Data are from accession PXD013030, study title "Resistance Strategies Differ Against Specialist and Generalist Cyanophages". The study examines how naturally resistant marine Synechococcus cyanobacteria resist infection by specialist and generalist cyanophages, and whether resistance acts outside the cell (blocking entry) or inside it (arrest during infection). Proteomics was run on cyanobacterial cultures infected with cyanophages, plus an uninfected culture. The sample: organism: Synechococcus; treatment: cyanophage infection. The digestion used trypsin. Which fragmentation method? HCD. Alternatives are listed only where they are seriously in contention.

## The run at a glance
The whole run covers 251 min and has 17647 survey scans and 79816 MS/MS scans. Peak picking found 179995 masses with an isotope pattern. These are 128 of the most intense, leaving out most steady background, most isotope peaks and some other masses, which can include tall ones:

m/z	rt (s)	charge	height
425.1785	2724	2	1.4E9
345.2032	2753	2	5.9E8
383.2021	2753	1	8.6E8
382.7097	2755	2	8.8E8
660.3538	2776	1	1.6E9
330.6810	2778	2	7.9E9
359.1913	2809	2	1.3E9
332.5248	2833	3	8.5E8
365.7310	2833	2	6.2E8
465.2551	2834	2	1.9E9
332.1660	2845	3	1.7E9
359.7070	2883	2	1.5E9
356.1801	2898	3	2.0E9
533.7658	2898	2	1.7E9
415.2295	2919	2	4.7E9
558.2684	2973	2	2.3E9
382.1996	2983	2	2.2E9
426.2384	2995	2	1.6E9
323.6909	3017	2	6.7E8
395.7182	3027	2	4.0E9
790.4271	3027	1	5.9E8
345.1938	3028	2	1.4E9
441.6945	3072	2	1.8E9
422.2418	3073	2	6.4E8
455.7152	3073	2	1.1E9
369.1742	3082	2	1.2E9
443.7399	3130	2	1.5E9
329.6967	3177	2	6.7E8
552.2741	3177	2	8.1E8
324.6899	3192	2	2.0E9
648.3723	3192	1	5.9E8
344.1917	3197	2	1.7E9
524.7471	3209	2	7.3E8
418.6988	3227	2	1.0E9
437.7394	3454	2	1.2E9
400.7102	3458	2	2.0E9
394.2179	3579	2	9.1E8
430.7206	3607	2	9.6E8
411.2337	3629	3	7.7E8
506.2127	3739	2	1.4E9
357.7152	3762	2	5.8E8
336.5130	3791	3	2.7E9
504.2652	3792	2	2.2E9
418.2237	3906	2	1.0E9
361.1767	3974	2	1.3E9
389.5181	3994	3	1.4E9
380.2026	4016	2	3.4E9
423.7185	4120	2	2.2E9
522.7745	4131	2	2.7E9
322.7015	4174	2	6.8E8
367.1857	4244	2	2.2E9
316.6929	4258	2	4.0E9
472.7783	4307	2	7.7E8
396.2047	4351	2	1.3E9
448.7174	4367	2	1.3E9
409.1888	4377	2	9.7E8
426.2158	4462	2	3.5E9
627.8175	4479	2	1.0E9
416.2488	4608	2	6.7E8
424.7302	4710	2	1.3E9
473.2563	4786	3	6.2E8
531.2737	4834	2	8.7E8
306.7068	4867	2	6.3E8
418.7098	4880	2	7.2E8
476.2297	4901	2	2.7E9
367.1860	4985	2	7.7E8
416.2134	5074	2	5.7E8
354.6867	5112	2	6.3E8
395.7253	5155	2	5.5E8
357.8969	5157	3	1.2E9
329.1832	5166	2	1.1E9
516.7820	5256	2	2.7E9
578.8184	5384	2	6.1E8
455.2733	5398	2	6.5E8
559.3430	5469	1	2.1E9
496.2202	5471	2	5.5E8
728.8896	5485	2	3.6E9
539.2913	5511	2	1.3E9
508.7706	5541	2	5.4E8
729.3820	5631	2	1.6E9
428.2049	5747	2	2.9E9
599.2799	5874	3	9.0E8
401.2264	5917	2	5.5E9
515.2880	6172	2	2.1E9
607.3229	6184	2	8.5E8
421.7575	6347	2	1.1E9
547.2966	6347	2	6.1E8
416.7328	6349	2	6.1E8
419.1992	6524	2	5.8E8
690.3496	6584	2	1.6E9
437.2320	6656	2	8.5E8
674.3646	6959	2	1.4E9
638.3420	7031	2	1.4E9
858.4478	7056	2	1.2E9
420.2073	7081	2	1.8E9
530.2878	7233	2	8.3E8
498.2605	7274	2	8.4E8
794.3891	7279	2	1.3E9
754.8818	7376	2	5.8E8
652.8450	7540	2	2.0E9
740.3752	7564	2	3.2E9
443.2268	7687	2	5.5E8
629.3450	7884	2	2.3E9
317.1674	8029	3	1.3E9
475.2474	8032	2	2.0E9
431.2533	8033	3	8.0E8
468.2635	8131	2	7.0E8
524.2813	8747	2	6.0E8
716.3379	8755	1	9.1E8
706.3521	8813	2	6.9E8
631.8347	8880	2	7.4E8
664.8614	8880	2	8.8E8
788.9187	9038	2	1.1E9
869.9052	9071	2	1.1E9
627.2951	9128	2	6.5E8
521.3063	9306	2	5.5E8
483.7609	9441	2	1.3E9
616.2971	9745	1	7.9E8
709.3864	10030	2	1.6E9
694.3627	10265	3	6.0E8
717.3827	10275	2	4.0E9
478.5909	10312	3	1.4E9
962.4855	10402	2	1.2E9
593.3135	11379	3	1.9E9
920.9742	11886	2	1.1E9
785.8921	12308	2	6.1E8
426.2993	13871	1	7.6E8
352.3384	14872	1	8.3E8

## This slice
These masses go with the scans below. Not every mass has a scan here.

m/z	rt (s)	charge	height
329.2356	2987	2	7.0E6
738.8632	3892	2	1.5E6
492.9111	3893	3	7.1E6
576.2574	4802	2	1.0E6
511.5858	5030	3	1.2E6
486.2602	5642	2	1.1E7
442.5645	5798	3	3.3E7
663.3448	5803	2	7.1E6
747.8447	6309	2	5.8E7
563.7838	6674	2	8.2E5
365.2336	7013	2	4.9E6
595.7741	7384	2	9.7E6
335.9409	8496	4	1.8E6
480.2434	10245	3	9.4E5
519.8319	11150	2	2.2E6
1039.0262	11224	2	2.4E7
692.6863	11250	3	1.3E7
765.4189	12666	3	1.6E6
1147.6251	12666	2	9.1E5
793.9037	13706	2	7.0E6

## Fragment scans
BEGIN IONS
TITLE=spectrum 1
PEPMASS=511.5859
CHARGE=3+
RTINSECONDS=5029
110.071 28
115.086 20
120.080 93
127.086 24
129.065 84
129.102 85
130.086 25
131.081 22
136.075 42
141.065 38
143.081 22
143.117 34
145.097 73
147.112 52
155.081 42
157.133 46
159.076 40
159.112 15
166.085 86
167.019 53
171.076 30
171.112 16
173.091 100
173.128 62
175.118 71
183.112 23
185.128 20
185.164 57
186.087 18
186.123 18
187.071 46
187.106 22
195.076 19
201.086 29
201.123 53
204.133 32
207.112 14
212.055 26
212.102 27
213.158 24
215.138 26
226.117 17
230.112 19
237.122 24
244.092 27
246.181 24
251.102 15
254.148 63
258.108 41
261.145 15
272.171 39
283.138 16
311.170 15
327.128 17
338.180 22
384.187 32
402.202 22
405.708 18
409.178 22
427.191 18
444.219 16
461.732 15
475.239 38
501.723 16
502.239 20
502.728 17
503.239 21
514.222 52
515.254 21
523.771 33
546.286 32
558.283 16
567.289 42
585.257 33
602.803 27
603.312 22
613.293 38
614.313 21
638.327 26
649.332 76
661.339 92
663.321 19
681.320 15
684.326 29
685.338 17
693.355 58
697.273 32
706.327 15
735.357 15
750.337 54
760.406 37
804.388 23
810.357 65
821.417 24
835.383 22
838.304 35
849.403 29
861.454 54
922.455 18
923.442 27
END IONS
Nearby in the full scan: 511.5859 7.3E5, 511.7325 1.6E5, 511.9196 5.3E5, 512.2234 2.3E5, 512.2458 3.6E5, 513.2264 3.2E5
Potential peptides:
1. GAEAASGQTVSVHYR (confident, 99%)
Fragment matches: 661.339 y5, 129.065 b2, 175.118 y1, 861.454 y7, 567.289 y10++, 136.075 immonium Y, 258.108 b3, 475.239 y3, 760.406 y6, 523.771 y9++, 110.071 immonium H, 602.803 y11++, 638.327 y12++, 338.180 y2, 515.254 y9-NH3++, 230.112 a3, 558.283 y10-H2O++

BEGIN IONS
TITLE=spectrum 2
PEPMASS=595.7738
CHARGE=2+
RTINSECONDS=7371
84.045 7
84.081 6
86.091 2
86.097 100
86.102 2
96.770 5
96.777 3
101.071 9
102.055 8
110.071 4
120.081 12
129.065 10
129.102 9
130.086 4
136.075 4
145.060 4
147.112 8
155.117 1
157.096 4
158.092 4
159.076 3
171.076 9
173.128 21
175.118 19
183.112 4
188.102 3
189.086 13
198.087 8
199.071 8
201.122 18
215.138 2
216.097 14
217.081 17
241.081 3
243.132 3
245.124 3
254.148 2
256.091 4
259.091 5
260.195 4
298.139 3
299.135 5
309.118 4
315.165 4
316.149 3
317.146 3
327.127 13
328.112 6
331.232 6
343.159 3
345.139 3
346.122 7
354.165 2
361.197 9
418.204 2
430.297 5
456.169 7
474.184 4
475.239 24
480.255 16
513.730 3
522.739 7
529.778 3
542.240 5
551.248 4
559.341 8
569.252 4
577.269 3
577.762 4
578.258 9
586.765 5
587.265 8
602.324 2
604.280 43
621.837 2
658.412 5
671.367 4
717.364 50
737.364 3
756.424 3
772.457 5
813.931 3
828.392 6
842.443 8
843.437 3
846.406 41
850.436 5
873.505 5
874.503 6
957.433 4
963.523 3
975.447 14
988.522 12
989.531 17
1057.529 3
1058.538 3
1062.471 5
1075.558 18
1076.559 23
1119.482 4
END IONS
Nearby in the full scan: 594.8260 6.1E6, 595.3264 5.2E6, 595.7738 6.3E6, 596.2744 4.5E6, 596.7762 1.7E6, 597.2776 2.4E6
Potential peptides:
1. AGSEELENWR (confident, 99%)
Fragment matches: 86.097 immonium L/I, 717.364 y5, 604.280 y4, 846.406 y6, 475.239 y3, 175.118 y1, 217.081 internal SE, 975.447 y7, 216.097 b3, 189.086 internal SE-CO, 327.127 b4-H2O, 129.065 b2, 101.071 a2, 361.197 y2, 199.071 internal SE-H2O, 198.087 b3-H2O, 587.265 b6, 102.055 immonium E, 346.122 internal SEE, 456.169 b5-H2O, 522.739 y8-H2O++, 84.045 immonium E-H2O, 828.392 y6-H2O, 328.112 internal SEE-H2O, 586.765 parent-H2O++, 1062.471 y8, 259.091 internal EE, 569.252 b6-H2O, 551.248 y9-H2O++, 158.092 y1-NH3, 145.060 internal GS, 957.433 y7-H2O, 474.184 b5, 345.139 b4, 243.132 internal EL, 241.081 internal EE-H2O, 317.146 a4, 188.102 a3, 215.138 internal EL-CO
Likely also present: ISDTNVEVALK/2 at m/z 594.83, with 147.112 y1, 201.122 b2, 260.195 y2, 316.149 b3, 331.232 y3, 559.341 y5, 658.412 y6, 772.457 y7, 873.505 y8, 988.522 y9, 1075.558 y10

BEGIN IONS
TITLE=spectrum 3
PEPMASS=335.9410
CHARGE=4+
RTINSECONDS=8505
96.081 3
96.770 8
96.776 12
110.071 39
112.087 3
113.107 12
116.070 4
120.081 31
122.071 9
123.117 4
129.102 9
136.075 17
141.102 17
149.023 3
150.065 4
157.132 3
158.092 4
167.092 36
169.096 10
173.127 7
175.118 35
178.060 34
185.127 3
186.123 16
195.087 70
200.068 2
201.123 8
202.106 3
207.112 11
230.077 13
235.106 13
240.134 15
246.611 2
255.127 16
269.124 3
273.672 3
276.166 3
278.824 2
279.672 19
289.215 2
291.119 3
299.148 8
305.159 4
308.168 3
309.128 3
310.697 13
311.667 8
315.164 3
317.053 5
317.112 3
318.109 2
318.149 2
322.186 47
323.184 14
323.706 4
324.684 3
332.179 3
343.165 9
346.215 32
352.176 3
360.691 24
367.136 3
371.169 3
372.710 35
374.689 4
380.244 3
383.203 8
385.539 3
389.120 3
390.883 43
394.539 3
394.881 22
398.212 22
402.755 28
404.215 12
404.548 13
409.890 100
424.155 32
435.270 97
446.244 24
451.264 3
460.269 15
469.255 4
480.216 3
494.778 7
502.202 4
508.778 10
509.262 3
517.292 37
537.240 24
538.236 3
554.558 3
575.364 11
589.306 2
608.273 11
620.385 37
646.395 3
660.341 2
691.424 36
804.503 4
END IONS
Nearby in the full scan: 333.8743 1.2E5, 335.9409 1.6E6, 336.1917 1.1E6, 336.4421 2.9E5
Potential peptides:
1. LGHNDLAK[Carbamidomethyl]LFR (fairly confident, 90%)
Fragment matches: 409.890 y10+++, 435.270 y3, 195.087 internal GH, 322.186 y2, 390.883 y9+++, 110.071 immonium H, 517.292 y8++, 620.385 y4, 167.092 internal GH-CO, 691.424 y5, 175.118 y1, 346.215 y5++, 424.155 internal GHND, 120.081 immonium F, 402.755 y6++, 537.240 b5, 460.269 y7++, 230.077 internal ND, 310.697 y4++, 508.778 y8-NH3++, 804.503 y6, 305.159 y2-NH3, 158.092 y1-NH3, 269.124 b5++, 451.264 y7-H2O++, 309.128 internal GHN, 157.132 internal LA-CO, 308.168 b3, 112.087 immonium R-NH3, 367.136 internal HND, 185.127 internal LA, 480.216 internal HNDL, 352.176 b7-H2O++

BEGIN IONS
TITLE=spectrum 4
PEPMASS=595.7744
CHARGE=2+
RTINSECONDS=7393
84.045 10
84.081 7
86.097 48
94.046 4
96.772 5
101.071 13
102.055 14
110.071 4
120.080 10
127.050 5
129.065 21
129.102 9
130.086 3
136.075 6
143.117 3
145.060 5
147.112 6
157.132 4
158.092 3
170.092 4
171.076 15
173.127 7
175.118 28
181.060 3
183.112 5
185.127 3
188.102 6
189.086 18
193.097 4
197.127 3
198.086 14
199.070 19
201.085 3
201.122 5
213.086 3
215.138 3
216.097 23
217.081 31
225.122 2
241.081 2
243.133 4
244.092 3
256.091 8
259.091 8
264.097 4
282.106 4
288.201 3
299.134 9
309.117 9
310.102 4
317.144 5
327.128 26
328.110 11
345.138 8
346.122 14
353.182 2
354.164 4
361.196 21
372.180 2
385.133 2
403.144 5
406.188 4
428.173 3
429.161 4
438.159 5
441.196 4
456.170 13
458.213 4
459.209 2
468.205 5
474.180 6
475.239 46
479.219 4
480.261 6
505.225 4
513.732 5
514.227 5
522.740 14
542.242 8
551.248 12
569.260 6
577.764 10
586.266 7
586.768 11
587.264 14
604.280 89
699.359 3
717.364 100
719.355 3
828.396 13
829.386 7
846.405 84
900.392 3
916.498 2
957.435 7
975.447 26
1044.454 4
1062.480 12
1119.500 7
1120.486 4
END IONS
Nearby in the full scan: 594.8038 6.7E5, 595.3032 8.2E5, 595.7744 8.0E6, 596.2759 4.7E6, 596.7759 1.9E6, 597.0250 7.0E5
Same precursor as scan 2 and at about the same time. Recurring here: scan 2's y1, y2, y3, y4, y5, y6, y7 and y8.
Potential peptides:
1. AGSEELENWR (confident, 99%)
Fragment matches: 717.364 y5, 604.280 y4, 846.405 y6, 86.097 immonium L/I, 475.239 y3, 217.081 internal SE, 175.118 y1, 327.128 b4-H2O, 975.447 y7, 216.097 b3, 129.065 b2, 361.196 y2, 199.070 internal SE-H2O, 189.086 internal SE-CO, 102.055 immonium E, 346.122 internal SEE, 198.086 b3-H2O, 587.264 b6, 522.740 y8-H2O++, 828.396 y6-H2O, 456.170 b5-H2O, 101.071 a2, 1062.480 y8, 551.248 y9-H2O++, 586.768 parent-H2O++, 328.110 internal SEE-H2O, 84.045 immonium E-H2O, 259.091 internal EE, 345.138 b4, 1119.500 y9, 829.386 y6-NH3, 586.266 y4-H2O, 957.435 y7-H2O, 188.102 a3, 474.180 b5, 145.060 internal GS, 403.144 internal GSEE, 317.144 a4, 127.050 internal GS-H2O, 458.213 y3-NH3, 479.219 y7-H2O++, 243.133 internal EL, 158.092 y1-NH3, 244.092 internal EN, 215.138 internal EL-CO, 699.359 y5-H2O, 241.081 internal EE-H2O, 225.122 internal EL-H2O, 459.209 internal SEEL

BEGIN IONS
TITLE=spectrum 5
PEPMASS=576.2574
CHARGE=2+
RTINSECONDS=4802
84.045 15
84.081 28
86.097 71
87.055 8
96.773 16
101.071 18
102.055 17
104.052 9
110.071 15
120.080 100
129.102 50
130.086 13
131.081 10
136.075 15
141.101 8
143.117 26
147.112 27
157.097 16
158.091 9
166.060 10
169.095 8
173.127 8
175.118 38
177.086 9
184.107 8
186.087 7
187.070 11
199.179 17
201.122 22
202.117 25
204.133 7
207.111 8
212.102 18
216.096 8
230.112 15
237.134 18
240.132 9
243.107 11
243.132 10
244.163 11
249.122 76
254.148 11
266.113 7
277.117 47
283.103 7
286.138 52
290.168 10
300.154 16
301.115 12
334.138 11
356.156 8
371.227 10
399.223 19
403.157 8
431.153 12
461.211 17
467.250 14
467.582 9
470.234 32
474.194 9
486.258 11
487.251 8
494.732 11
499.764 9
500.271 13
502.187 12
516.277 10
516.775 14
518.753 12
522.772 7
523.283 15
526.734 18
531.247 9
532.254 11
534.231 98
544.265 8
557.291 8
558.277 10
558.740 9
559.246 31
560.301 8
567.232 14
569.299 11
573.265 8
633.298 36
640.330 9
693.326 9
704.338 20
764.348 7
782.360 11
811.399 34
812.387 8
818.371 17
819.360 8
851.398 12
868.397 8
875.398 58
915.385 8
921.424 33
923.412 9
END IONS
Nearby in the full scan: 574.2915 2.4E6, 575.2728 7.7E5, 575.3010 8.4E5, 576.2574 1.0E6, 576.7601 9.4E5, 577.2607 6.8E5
Potential peptides:
1. FEGNAVPM[Oxidation]DR (confident, 99%)
Fragment matches: 120.080 immonium F, 534.231 y4, 249.122 a2, 875.398 y8, 277.117 b2, 175.118 y1, 633.298 y5, 811.399 y8-CH4SO, 470.234 y4-CH4SO, 704.338 y6, 102.055 immonium E, 818.371 y7, 84.045 immonium E-H2O, 301.115 internal EGN, 502.187 b5-NH3, 431.153 b4-NH3, 569.299 y5-CH4SO, 243.107 internal GNA, 334.138 b3, 158.091 y1-NH3, 104.052 immonium M, 87.055 immonium N, 283.103 internal EGN-H2O

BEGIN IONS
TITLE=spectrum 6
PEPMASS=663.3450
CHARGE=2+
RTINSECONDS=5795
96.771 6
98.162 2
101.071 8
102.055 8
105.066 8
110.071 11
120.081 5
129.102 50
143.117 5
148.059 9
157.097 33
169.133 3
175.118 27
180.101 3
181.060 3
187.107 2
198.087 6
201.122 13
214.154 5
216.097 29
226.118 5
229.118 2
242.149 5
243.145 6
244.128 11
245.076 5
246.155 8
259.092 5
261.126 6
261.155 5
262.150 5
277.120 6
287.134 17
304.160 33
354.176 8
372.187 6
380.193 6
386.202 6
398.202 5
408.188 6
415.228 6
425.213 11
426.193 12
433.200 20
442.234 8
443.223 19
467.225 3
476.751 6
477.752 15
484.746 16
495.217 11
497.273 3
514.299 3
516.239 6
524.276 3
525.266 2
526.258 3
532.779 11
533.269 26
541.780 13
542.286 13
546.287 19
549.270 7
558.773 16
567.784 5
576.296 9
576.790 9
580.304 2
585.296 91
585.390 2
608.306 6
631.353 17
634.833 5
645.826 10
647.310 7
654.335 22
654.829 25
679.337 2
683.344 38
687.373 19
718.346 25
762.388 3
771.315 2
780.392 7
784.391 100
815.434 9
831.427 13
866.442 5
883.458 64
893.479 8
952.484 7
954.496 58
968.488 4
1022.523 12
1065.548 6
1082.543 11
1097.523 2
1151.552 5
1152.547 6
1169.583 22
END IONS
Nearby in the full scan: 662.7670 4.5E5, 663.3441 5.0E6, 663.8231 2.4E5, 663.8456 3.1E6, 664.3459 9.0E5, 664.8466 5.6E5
Potential peptides:
1. GVSQAVTHIEER (confident, 99%)
Fragment matches: 784.391 y6, 585.296 y10++, 883.458 y7, 954.496 y8, 129.102 a2, 683.344 y5, 157.097 b2, 304.160 y2, 216.097 internal SQ, 175.118 y1, 533.269 y9-NH3++, 654.829 parent-NH3++, 1169.583 y10, 654.335 parent-H2O++, 433.200 y3, 443.223 b5, 546.287 y4, 287.134 y2-NH3, 477.752 y8++, 542.286 b6, 541.780 y9++, 201.122 internal VT, 426.193 b5-NH3, 1022.523 b10, 425.213 b5-H2O, 110.071 immonium H, 244.128 b3, 532.779 y9-H2O++, 442.234 y7++, 102.055 immonium E, 101.071 immonium Q, 354.176 b4-H2O, 893.479 b9, 780.392 b8, 380.193 internal HIE, 198.087 internal SQ-H2O, 372.187 b4, 415.228 a5, 386.202 internal VSQA, 226.118 b3-H2O, 634.833 y11++, 259.092 internal EE, 762.388 b8-H2O, 524.276 b6-H2O, 514.299 a6, 525.266 b6-NH3, 187.107 internal VS
Likely also present: DIEHLANTGEAR/2 at m/z 663.32, with 229.118 b2, 246.155 y2, 495.217 b4, 647.310 y6, 679.337 b6, 718.346 y7, 831.427 y8, 968.488 y9, 1097.523 y10

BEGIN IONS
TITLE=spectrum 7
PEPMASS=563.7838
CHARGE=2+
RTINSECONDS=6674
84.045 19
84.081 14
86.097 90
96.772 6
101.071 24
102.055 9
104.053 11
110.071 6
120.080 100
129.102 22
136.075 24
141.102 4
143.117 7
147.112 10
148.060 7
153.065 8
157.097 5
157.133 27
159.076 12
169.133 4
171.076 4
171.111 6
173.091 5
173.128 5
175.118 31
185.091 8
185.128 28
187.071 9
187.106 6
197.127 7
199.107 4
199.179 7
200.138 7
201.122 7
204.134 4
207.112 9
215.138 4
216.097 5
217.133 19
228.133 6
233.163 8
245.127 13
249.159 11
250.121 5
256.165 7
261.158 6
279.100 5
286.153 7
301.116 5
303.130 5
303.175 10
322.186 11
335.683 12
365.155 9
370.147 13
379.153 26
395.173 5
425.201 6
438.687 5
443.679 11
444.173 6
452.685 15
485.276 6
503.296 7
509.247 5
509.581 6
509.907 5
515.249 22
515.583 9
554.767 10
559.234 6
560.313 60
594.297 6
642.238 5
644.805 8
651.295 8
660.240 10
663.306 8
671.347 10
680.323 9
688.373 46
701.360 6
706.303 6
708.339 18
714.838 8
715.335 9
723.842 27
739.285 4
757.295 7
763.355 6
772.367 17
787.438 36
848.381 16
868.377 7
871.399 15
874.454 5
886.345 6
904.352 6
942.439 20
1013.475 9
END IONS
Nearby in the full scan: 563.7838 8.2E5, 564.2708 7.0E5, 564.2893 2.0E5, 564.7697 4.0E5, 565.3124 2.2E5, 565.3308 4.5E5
Potential peptides:
1. LAAYNNTFGR (fairly confident, 90%)
Fragment matches: 120.080 immonium F, 86.097 immonium L/I, 175.118 y1, 185.128 b2, 157.133 a2, 136.075 immonium Y, 942.439 y8, 708.339 y6, 871.399 y7, 1013.475 y9, 256.165 b3, 594.297 y5

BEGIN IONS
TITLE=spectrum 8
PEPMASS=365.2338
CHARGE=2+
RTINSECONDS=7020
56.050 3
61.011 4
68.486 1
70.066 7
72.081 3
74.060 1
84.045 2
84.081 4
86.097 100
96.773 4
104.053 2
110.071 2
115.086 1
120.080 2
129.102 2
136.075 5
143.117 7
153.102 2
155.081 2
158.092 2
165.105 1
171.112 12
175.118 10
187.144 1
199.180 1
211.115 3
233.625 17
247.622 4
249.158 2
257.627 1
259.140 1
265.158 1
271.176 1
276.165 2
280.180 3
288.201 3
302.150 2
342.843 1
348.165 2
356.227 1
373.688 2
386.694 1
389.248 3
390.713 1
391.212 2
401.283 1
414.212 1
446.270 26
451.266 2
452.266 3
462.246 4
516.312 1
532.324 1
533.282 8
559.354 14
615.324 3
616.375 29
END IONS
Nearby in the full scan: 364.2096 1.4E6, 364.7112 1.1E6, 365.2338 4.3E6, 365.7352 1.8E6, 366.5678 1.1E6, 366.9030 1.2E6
Potential peptides:
1. LGLGLTR (confident, 99%)
Fragment matches: 86.097 immonium L/I, 616.375 y6, 446.270 y4, 559.354 y5, 171.112 b2, 175.118 y1, 143.117 a2, 389.248 y3, 280.180 y5++, 158.092 y1-NH3, 276.165 y2, 153.102 b2-H2O, 356.227 parent-H2O++, 259.140 y2-NH3, 74.060 immonium T, 271.176 y5-H2O++

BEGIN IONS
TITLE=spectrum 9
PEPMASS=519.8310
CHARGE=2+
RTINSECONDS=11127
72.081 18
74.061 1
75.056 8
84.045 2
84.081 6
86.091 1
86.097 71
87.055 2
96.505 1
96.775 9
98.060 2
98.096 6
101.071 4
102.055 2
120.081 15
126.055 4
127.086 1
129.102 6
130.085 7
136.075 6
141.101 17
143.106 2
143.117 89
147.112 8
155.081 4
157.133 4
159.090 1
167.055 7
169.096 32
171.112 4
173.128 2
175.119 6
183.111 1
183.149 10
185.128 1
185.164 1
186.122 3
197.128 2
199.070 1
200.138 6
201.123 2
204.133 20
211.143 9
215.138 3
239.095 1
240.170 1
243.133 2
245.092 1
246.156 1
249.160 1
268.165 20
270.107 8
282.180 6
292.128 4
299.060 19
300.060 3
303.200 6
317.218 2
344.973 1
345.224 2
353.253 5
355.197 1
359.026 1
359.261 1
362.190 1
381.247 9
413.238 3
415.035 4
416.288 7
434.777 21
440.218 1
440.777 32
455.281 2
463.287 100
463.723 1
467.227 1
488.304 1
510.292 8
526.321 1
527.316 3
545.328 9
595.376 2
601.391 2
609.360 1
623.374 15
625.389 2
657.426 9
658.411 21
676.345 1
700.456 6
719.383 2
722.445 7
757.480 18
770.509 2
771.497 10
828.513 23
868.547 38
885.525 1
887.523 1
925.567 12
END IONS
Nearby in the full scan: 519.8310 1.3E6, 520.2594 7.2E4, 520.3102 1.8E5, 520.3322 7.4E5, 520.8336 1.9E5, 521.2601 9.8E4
Potential peptides: not identified

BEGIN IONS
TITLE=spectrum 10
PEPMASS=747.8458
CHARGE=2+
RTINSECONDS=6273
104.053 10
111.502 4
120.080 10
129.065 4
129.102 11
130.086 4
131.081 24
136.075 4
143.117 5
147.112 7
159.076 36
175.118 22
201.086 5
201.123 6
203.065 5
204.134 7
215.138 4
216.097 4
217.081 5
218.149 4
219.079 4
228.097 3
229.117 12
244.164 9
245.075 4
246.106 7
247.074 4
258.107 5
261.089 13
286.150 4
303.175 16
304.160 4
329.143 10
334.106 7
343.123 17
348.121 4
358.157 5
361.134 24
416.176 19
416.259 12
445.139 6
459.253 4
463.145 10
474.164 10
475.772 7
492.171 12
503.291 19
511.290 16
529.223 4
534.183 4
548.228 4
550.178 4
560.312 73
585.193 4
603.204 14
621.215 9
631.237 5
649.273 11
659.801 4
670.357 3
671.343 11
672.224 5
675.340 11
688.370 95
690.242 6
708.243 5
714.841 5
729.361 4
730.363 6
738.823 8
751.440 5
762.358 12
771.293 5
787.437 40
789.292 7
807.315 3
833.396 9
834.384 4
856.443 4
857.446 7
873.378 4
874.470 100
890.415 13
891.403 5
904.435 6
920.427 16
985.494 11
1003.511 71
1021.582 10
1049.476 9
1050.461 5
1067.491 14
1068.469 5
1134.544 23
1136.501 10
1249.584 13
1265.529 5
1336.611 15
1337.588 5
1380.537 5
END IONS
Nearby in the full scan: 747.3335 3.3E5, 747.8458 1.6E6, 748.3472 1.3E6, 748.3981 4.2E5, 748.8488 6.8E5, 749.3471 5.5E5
Potential peptides: no confident match

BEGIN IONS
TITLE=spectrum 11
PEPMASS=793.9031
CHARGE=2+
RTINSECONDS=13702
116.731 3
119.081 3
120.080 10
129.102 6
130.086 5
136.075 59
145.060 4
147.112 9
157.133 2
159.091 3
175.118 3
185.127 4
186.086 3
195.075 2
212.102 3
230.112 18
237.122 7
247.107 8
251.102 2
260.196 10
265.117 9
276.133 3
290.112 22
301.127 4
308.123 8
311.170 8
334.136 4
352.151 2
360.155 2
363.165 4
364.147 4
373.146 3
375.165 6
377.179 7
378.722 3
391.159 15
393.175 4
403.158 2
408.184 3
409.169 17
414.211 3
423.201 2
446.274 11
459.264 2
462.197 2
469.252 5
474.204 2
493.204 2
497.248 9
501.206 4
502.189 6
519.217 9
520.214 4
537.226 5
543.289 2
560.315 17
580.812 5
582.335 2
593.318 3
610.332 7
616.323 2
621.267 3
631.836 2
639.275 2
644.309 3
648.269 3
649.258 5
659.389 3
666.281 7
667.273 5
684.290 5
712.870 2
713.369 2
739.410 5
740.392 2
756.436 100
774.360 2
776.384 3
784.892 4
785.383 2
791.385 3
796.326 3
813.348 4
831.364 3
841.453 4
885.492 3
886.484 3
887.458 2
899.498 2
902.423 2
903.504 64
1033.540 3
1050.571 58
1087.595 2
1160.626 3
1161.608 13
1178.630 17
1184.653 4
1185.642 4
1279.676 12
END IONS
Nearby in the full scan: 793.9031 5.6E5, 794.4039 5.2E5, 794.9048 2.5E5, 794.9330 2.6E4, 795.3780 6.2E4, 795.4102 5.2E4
Potential peptides:
1. GSYTQFFPVNWLK (confident, 99%)
Fragment matches: 756.436 y6, 903.504 y7, 136.075 immonium Y, 1050.571 y8, 290.112 b3-H2O, 230.112 internal TQ, 1178.630 y9, 409.169 b4, 560.315 y4, 391.159 b4-H2O, 1161.608 y9-NH3, 1279.676 y10, 446.274 y3, 120.080 immonium F, 260.196 y2, 519.217 b5-H2O, 265.117 internal YT, 147.112 y1, 497.248 internal PVNW, 308.123 b3, 247.107 internal YT-H2O, 311.170 internal PVN, 610.332 internal PVNWL, 237.122 internal YT-CO, 377.179 internal TQF, 666.281 b6-H2O, 375.165 internal YTQ-H2O, 129.102 y1-H2O, 130.086 y1-NH3, 537.226 b5, 684.290 b6, 667.273 b6-NH3, 739.410 y6-NH3, 813.348 b7-H2O, 784.892 parent-H2O++, 393.175 internal YTQ, 334.136 internal SYT-H2O, 301.127 internal NW, 145.060 b2, 886.484 y7-NH3, 659.389 y5, 159.091 immonium W, 831.364 b7, 276.133 internal QF, 378.722 y6++, 1033.540 y8-NH3, 414.211 internal NWL, 212.102 internal TQ-H2O, 251.102 internal SY, 713.369 y11-H2O++ M+1, 423.201 internal QFF, 543.289 y4-NH3, 712.870 y11-H2O++, 352.151 internal SYT, 785.383 parent-NH3++

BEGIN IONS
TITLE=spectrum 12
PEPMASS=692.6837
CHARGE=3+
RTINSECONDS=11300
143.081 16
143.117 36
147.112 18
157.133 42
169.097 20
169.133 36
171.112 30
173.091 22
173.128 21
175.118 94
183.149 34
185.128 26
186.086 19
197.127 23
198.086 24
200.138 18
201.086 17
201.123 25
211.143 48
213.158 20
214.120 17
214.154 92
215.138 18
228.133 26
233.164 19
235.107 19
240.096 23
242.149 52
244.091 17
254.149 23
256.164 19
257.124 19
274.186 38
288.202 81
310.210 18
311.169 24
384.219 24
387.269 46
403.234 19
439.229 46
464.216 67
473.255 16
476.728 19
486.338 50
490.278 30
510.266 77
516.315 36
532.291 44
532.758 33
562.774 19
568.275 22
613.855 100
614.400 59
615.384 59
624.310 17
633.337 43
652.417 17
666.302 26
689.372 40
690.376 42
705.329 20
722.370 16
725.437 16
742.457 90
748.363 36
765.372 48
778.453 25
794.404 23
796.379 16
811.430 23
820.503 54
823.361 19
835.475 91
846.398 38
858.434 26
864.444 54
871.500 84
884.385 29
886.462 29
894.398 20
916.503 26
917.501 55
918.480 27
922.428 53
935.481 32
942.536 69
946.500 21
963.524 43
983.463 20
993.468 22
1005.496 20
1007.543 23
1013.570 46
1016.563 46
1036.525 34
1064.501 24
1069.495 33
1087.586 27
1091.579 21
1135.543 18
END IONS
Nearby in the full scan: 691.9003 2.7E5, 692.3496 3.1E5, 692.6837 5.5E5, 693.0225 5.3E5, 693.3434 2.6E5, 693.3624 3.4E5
Potential peptides:
1. AAIQDLDEQGAQGYVLDLR picked at isotope +1 (confident, 98%)
Fragment matches: 175.118 y1, 835.475 y7, 288.202 y2, 615.384 y5, 1016.563 y9-H2O, 963.524 y8, 516.315 y4, 778.453 y6, 384.219 b4, 1091.579 y10, 946.500 y8-NH3, 256.164 b3, 403.234 y3, 473.255 y8-H2O++, 143.081 b2

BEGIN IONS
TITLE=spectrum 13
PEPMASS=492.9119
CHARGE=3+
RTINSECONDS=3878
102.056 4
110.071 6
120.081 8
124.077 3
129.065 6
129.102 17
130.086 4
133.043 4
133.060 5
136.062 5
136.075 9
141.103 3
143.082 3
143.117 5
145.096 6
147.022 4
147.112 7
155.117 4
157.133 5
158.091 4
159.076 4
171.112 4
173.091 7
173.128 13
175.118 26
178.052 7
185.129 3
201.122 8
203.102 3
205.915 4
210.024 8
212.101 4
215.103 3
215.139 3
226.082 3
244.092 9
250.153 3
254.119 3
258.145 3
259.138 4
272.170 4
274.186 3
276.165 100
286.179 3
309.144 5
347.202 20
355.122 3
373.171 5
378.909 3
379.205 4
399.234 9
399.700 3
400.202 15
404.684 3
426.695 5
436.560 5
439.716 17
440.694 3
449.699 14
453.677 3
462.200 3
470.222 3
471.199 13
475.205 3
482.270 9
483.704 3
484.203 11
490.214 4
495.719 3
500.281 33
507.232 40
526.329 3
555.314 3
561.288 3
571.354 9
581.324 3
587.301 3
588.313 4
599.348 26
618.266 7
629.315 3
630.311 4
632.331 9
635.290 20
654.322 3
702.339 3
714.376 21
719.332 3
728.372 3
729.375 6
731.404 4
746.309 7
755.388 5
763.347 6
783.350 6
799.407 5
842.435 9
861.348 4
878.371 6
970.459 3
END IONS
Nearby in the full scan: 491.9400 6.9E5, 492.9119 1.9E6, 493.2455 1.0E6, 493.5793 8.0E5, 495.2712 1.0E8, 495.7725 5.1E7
Potential peptides:
1. RLETVDQQC[Carbamidomethyl]ATR (confident, 99%)
Fragment matches: 276.165 y2, 507.232 y4, 500.281 b4, 175.118 y1, 599.348 b5, 714.376 b6, 635.290 y5, 347.202 y3, 173.128 internal TV-CO, 842.435 b7, 571.354 a5, 399.234 b3, 244.092 internal DQ, 482.270 b4-H2O, 201.122 internal TV, 618.266 y5-NH3, 173.091 internal AT, 145.096 internal AT-CO, 878.371 y7, 763.347 y6, 373.171 y6-H2O++, 309.144 y5-H2O++, 133.043 immonium C(cam), 861.348 y7-NH3, 259.138 y2-NH3, 158.091 y1-NH3, 254.119 y4++, 215.103 internal VD

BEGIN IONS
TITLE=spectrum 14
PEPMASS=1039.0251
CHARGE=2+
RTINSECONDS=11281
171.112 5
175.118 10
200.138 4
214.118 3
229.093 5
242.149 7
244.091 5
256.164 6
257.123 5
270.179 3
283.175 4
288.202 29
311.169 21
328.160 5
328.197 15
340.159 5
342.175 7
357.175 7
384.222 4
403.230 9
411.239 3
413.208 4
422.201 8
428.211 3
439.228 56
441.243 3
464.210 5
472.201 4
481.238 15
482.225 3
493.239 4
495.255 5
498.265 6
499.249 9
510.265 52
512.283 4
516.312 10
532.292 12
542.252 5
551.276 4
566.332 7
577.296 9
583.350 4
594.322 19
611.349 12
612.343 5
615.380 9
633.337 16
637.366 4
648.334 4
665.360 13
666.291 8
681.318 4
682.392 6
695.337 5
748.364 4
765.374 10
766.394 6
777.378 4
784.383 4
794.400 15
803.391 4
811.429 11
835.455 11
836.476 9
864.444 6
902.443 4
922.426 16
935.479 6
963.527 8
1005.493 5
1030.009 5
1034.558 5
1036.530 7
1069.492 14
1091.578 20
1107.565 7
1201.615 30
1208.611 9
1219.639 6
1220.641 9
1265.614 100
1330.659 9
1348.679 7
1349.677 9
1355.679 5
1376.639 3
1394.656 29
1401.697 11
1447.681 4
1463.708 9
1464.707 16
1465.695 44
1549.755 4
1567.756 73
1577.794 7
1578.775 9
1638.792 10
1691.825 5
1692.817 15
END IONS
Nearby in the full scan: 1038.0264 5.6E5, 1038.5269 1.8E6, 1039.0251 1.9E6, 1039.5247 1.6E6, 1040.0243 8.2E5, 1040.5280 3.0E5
Potential peptides:
1. AAIQDLDEQGAQGYVLDLR picked at isotope +2 (confident, 99%)
Fragment matches: 288.202 y2, 1091.578 y10, 594.322 b6-H2O, 1464.707 y13 M+1, 481.238 b5-H2O, 516.312 y4, 175.118 y1, 403.230 y3, 1330.659 y12-H2O, 1349.677 y12 M+1, 1463.708 y13, 1220.641 y11 M+1, 499.249 b5, 615.380 y5, 963.527 y8, 357.175 internal IQD, 1348.679 y12, 1219.639 y11, 256.164 b3, 1034.558 y9, 1691.825 y15, 257.123 internal QGA, 384.222 b4, 472.201 internal QDLD, 428.211 internal AIQD, 482.225 b5-NH3
Likely also present: GIVNNLAEPVFSSDTPM[Oxidation]IR/2 at m/z 1038.53, with 171.112 b2, 270.179 b3, 498.265 b5, 532.292 y4, 611.349 b6, 633.337 y5, 748.364 y6, 811.429 b8, 922.426 y8, 1069.492 y9, 1265.614 y11, 1394.656 y12, 1465.695 y13, 1578.775 y14, 1692.817 y15

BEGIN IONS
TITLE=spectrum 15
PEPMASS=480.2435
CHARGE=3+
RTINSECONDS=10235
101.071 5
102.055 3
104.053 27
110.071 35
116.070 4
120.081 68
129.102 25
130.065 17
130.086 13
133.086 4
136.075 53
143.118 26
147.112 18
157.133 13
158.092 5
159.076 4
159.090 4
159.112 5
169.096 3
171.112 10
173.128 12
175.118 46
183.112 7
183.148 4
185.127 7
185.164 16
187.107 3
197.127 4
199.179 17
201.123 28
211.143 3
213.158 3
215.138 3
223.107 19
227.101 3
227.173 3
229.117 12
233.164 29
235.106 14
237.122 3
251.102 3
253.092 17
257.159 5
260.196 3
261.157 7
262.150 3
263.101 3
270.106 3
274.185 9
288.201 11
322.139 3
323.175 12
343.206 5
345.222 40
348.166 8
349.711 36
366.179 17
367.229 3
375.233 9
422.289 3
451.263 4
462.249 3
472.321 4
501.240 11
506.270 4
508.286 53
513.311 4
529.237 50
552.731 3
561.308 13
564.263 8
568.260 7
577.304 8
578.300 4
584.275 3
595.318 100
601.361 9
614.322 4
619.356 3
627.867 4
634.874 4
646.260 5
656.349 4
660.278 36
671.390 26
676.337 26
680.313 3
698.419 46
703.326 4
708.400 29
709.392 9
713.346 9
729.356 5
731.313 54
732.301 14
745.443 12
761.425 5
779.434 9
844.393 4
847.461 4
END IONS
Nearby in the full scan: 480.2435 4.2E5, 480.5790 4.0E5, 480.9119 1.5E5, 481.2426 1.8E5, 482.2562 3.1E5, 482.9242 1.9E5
Potential peptides:
1. HDLYMALSYAVR (confident, 99%)
Fragment matches: 595.318 y5, 731.313 b6, 508.286 y4, 136.075 immonium Y, 529.237 b4, 175.118 y1, 345.222 y3, 660.278 b5, 110.071 immonium H, 708.400 y6, 201.123 internal LS, 104.053 immonium M, 143.118 internal AV-CO, 223.107 internal SY-CO, 253.092 b2, 366.179 b3, 235.106 internal YA, 157.133 internal AL-CO, 173.128 internal LS-CO, 229.117 internal DL, 501.240 a4, 171.112 internal AV, 779.434 y7, 274.185 y2, 348.166 b3-H2O, 577.304 y5-H2O, 183.112 internal LS-H2O, 185.127 internal AL, 158.092 y1-NH3, 761.425 y7-H2O, 257.159 y2-NH3, 844.393 b7, 322.139 internal SYA, 251.102 internal SY

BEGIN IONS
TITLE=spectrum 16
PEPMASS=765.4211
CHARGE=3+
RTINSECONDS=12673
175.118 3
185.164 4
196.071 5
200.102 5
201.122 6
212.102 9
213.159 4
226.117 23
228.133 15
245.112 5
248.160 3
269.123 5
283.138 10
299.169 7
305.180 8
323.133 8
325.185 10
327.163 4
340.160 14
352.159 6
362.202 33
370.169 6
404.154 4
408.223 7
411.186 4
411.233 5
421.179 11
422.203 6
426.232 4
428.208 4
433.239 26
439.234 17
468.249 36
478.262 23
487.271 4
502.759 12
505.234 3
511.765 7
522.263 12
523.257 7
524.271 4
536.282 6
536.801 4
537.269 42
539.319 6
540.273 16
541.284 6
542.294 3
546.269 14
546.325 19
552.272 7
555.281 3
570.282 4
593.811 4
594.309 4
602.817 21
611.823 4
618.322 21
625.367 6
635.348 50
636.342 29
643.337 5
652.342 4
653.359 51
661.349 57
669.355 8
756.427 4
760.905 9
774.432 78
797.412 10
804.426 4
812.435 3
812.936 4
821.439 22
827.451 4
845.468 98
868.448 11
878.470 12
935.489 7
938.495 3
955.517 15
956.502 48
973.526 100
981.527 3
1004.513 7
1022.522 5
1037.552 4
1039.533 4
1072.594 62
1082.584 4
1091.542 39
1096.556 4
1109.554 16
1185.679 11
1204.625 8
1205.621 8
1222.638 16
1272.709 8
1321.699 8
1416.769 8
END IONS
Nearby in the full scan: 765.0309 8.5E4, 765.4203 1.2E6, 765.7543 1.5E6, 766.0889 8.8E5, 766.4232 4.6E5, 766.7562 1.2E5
Potential peptides:
1. NPGAVTLPQGSSLVQAIDLAGGTK (fairly confident, 85%)
Fragment matches: 973.526 y10, 845.468 y9, 774.432 y8, 1072.594 y11, 661.349 y7, 653.359 b7, 635.348 b7-H2O, 956.502 y10-NH3, 1091.542 b12-H2O, 362.202 y4, 433.239 y5, 478.262 y10-H2O++, 226.117 internal PQ, 821.439 y17++, 546.325 y6, 1109.554 b12, 540.273 b6, 1222.638 b13, 228.133 internal VQ, 955.517 y10-H2O, 340.160 b4, 522.263 b6-H2O, 878.470 b9, 1185.679 y12, 325.185 internal PGAV, 283.138 internal PQG, 212.102 b2, 323.133 b4-NH3, 1205.621 b13-NH3, 1321.699 b14, 1204.625 b13-H2O, 1416.769 y15, 305.180 y3, 1272.709 y13, 1004.513 b11-H2O, 935.489 b10, 299.169 internal VQA, 422.203 b5-NH3, 201.122 internal VT, 370.169 internal PQGS, 625.367 a7, 539.319 internal PGAVTL, 1022.522 b11, 269.123 b3, 643.337 y7-H2O, 200.102 internal QA, 536.801 y11++, 185.164 internal LV-CO, 426.232 internal PGAVT, 812.936 y17-H2O++ M+1, 570.282 internal PQGSSL, 756.427 y8-H2O, 487.271 y10++, 827.451 y9-H2O, 213.159 internal LV, 248.160 y2, 812.435 y17-H2O++

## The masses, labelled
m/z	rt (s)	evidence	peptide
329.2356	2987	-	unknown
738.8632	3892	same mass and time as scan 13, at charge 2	RLETVDQQC[Carbamidomethyl]ATR
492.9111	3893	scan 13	RLETVDQQC[Carbamidomethyl]ATR
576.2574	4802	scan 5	FEGNAVPM[Oxidation]DR
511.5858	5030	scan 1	GAEAASGQTVSVHYR
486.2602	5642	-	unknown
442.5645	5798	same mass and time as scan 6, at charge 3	GVSQAVTHIEER
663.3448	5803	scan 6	GVSQAVTHIEER
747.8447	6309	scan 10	unknown
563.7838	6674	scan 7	LAAYNNTFGR
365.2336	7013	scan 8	LGLGLTR
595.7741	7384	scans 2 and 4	AGSEELENWR
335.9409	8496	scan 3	LGHNDLAK[Carbamidomethyl]LFR
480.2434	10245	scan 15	HDLYMALSYAVR
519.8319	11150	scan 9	unknown
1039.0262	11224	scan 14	AAIQDLDEQGAQGYVLDLR picked at isotope +2
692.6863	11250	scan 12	AAIQDLDEQGAQGYVLDLR picked at isotope +1
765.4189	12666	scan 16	NPGAVTLPQGSSLVQAIDLAGGTK
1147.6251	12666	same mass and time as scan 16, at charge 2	NPGAVTLPQGSSLVQAIDLAGGTK
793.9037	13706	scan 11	GSYTQFFPVNWLK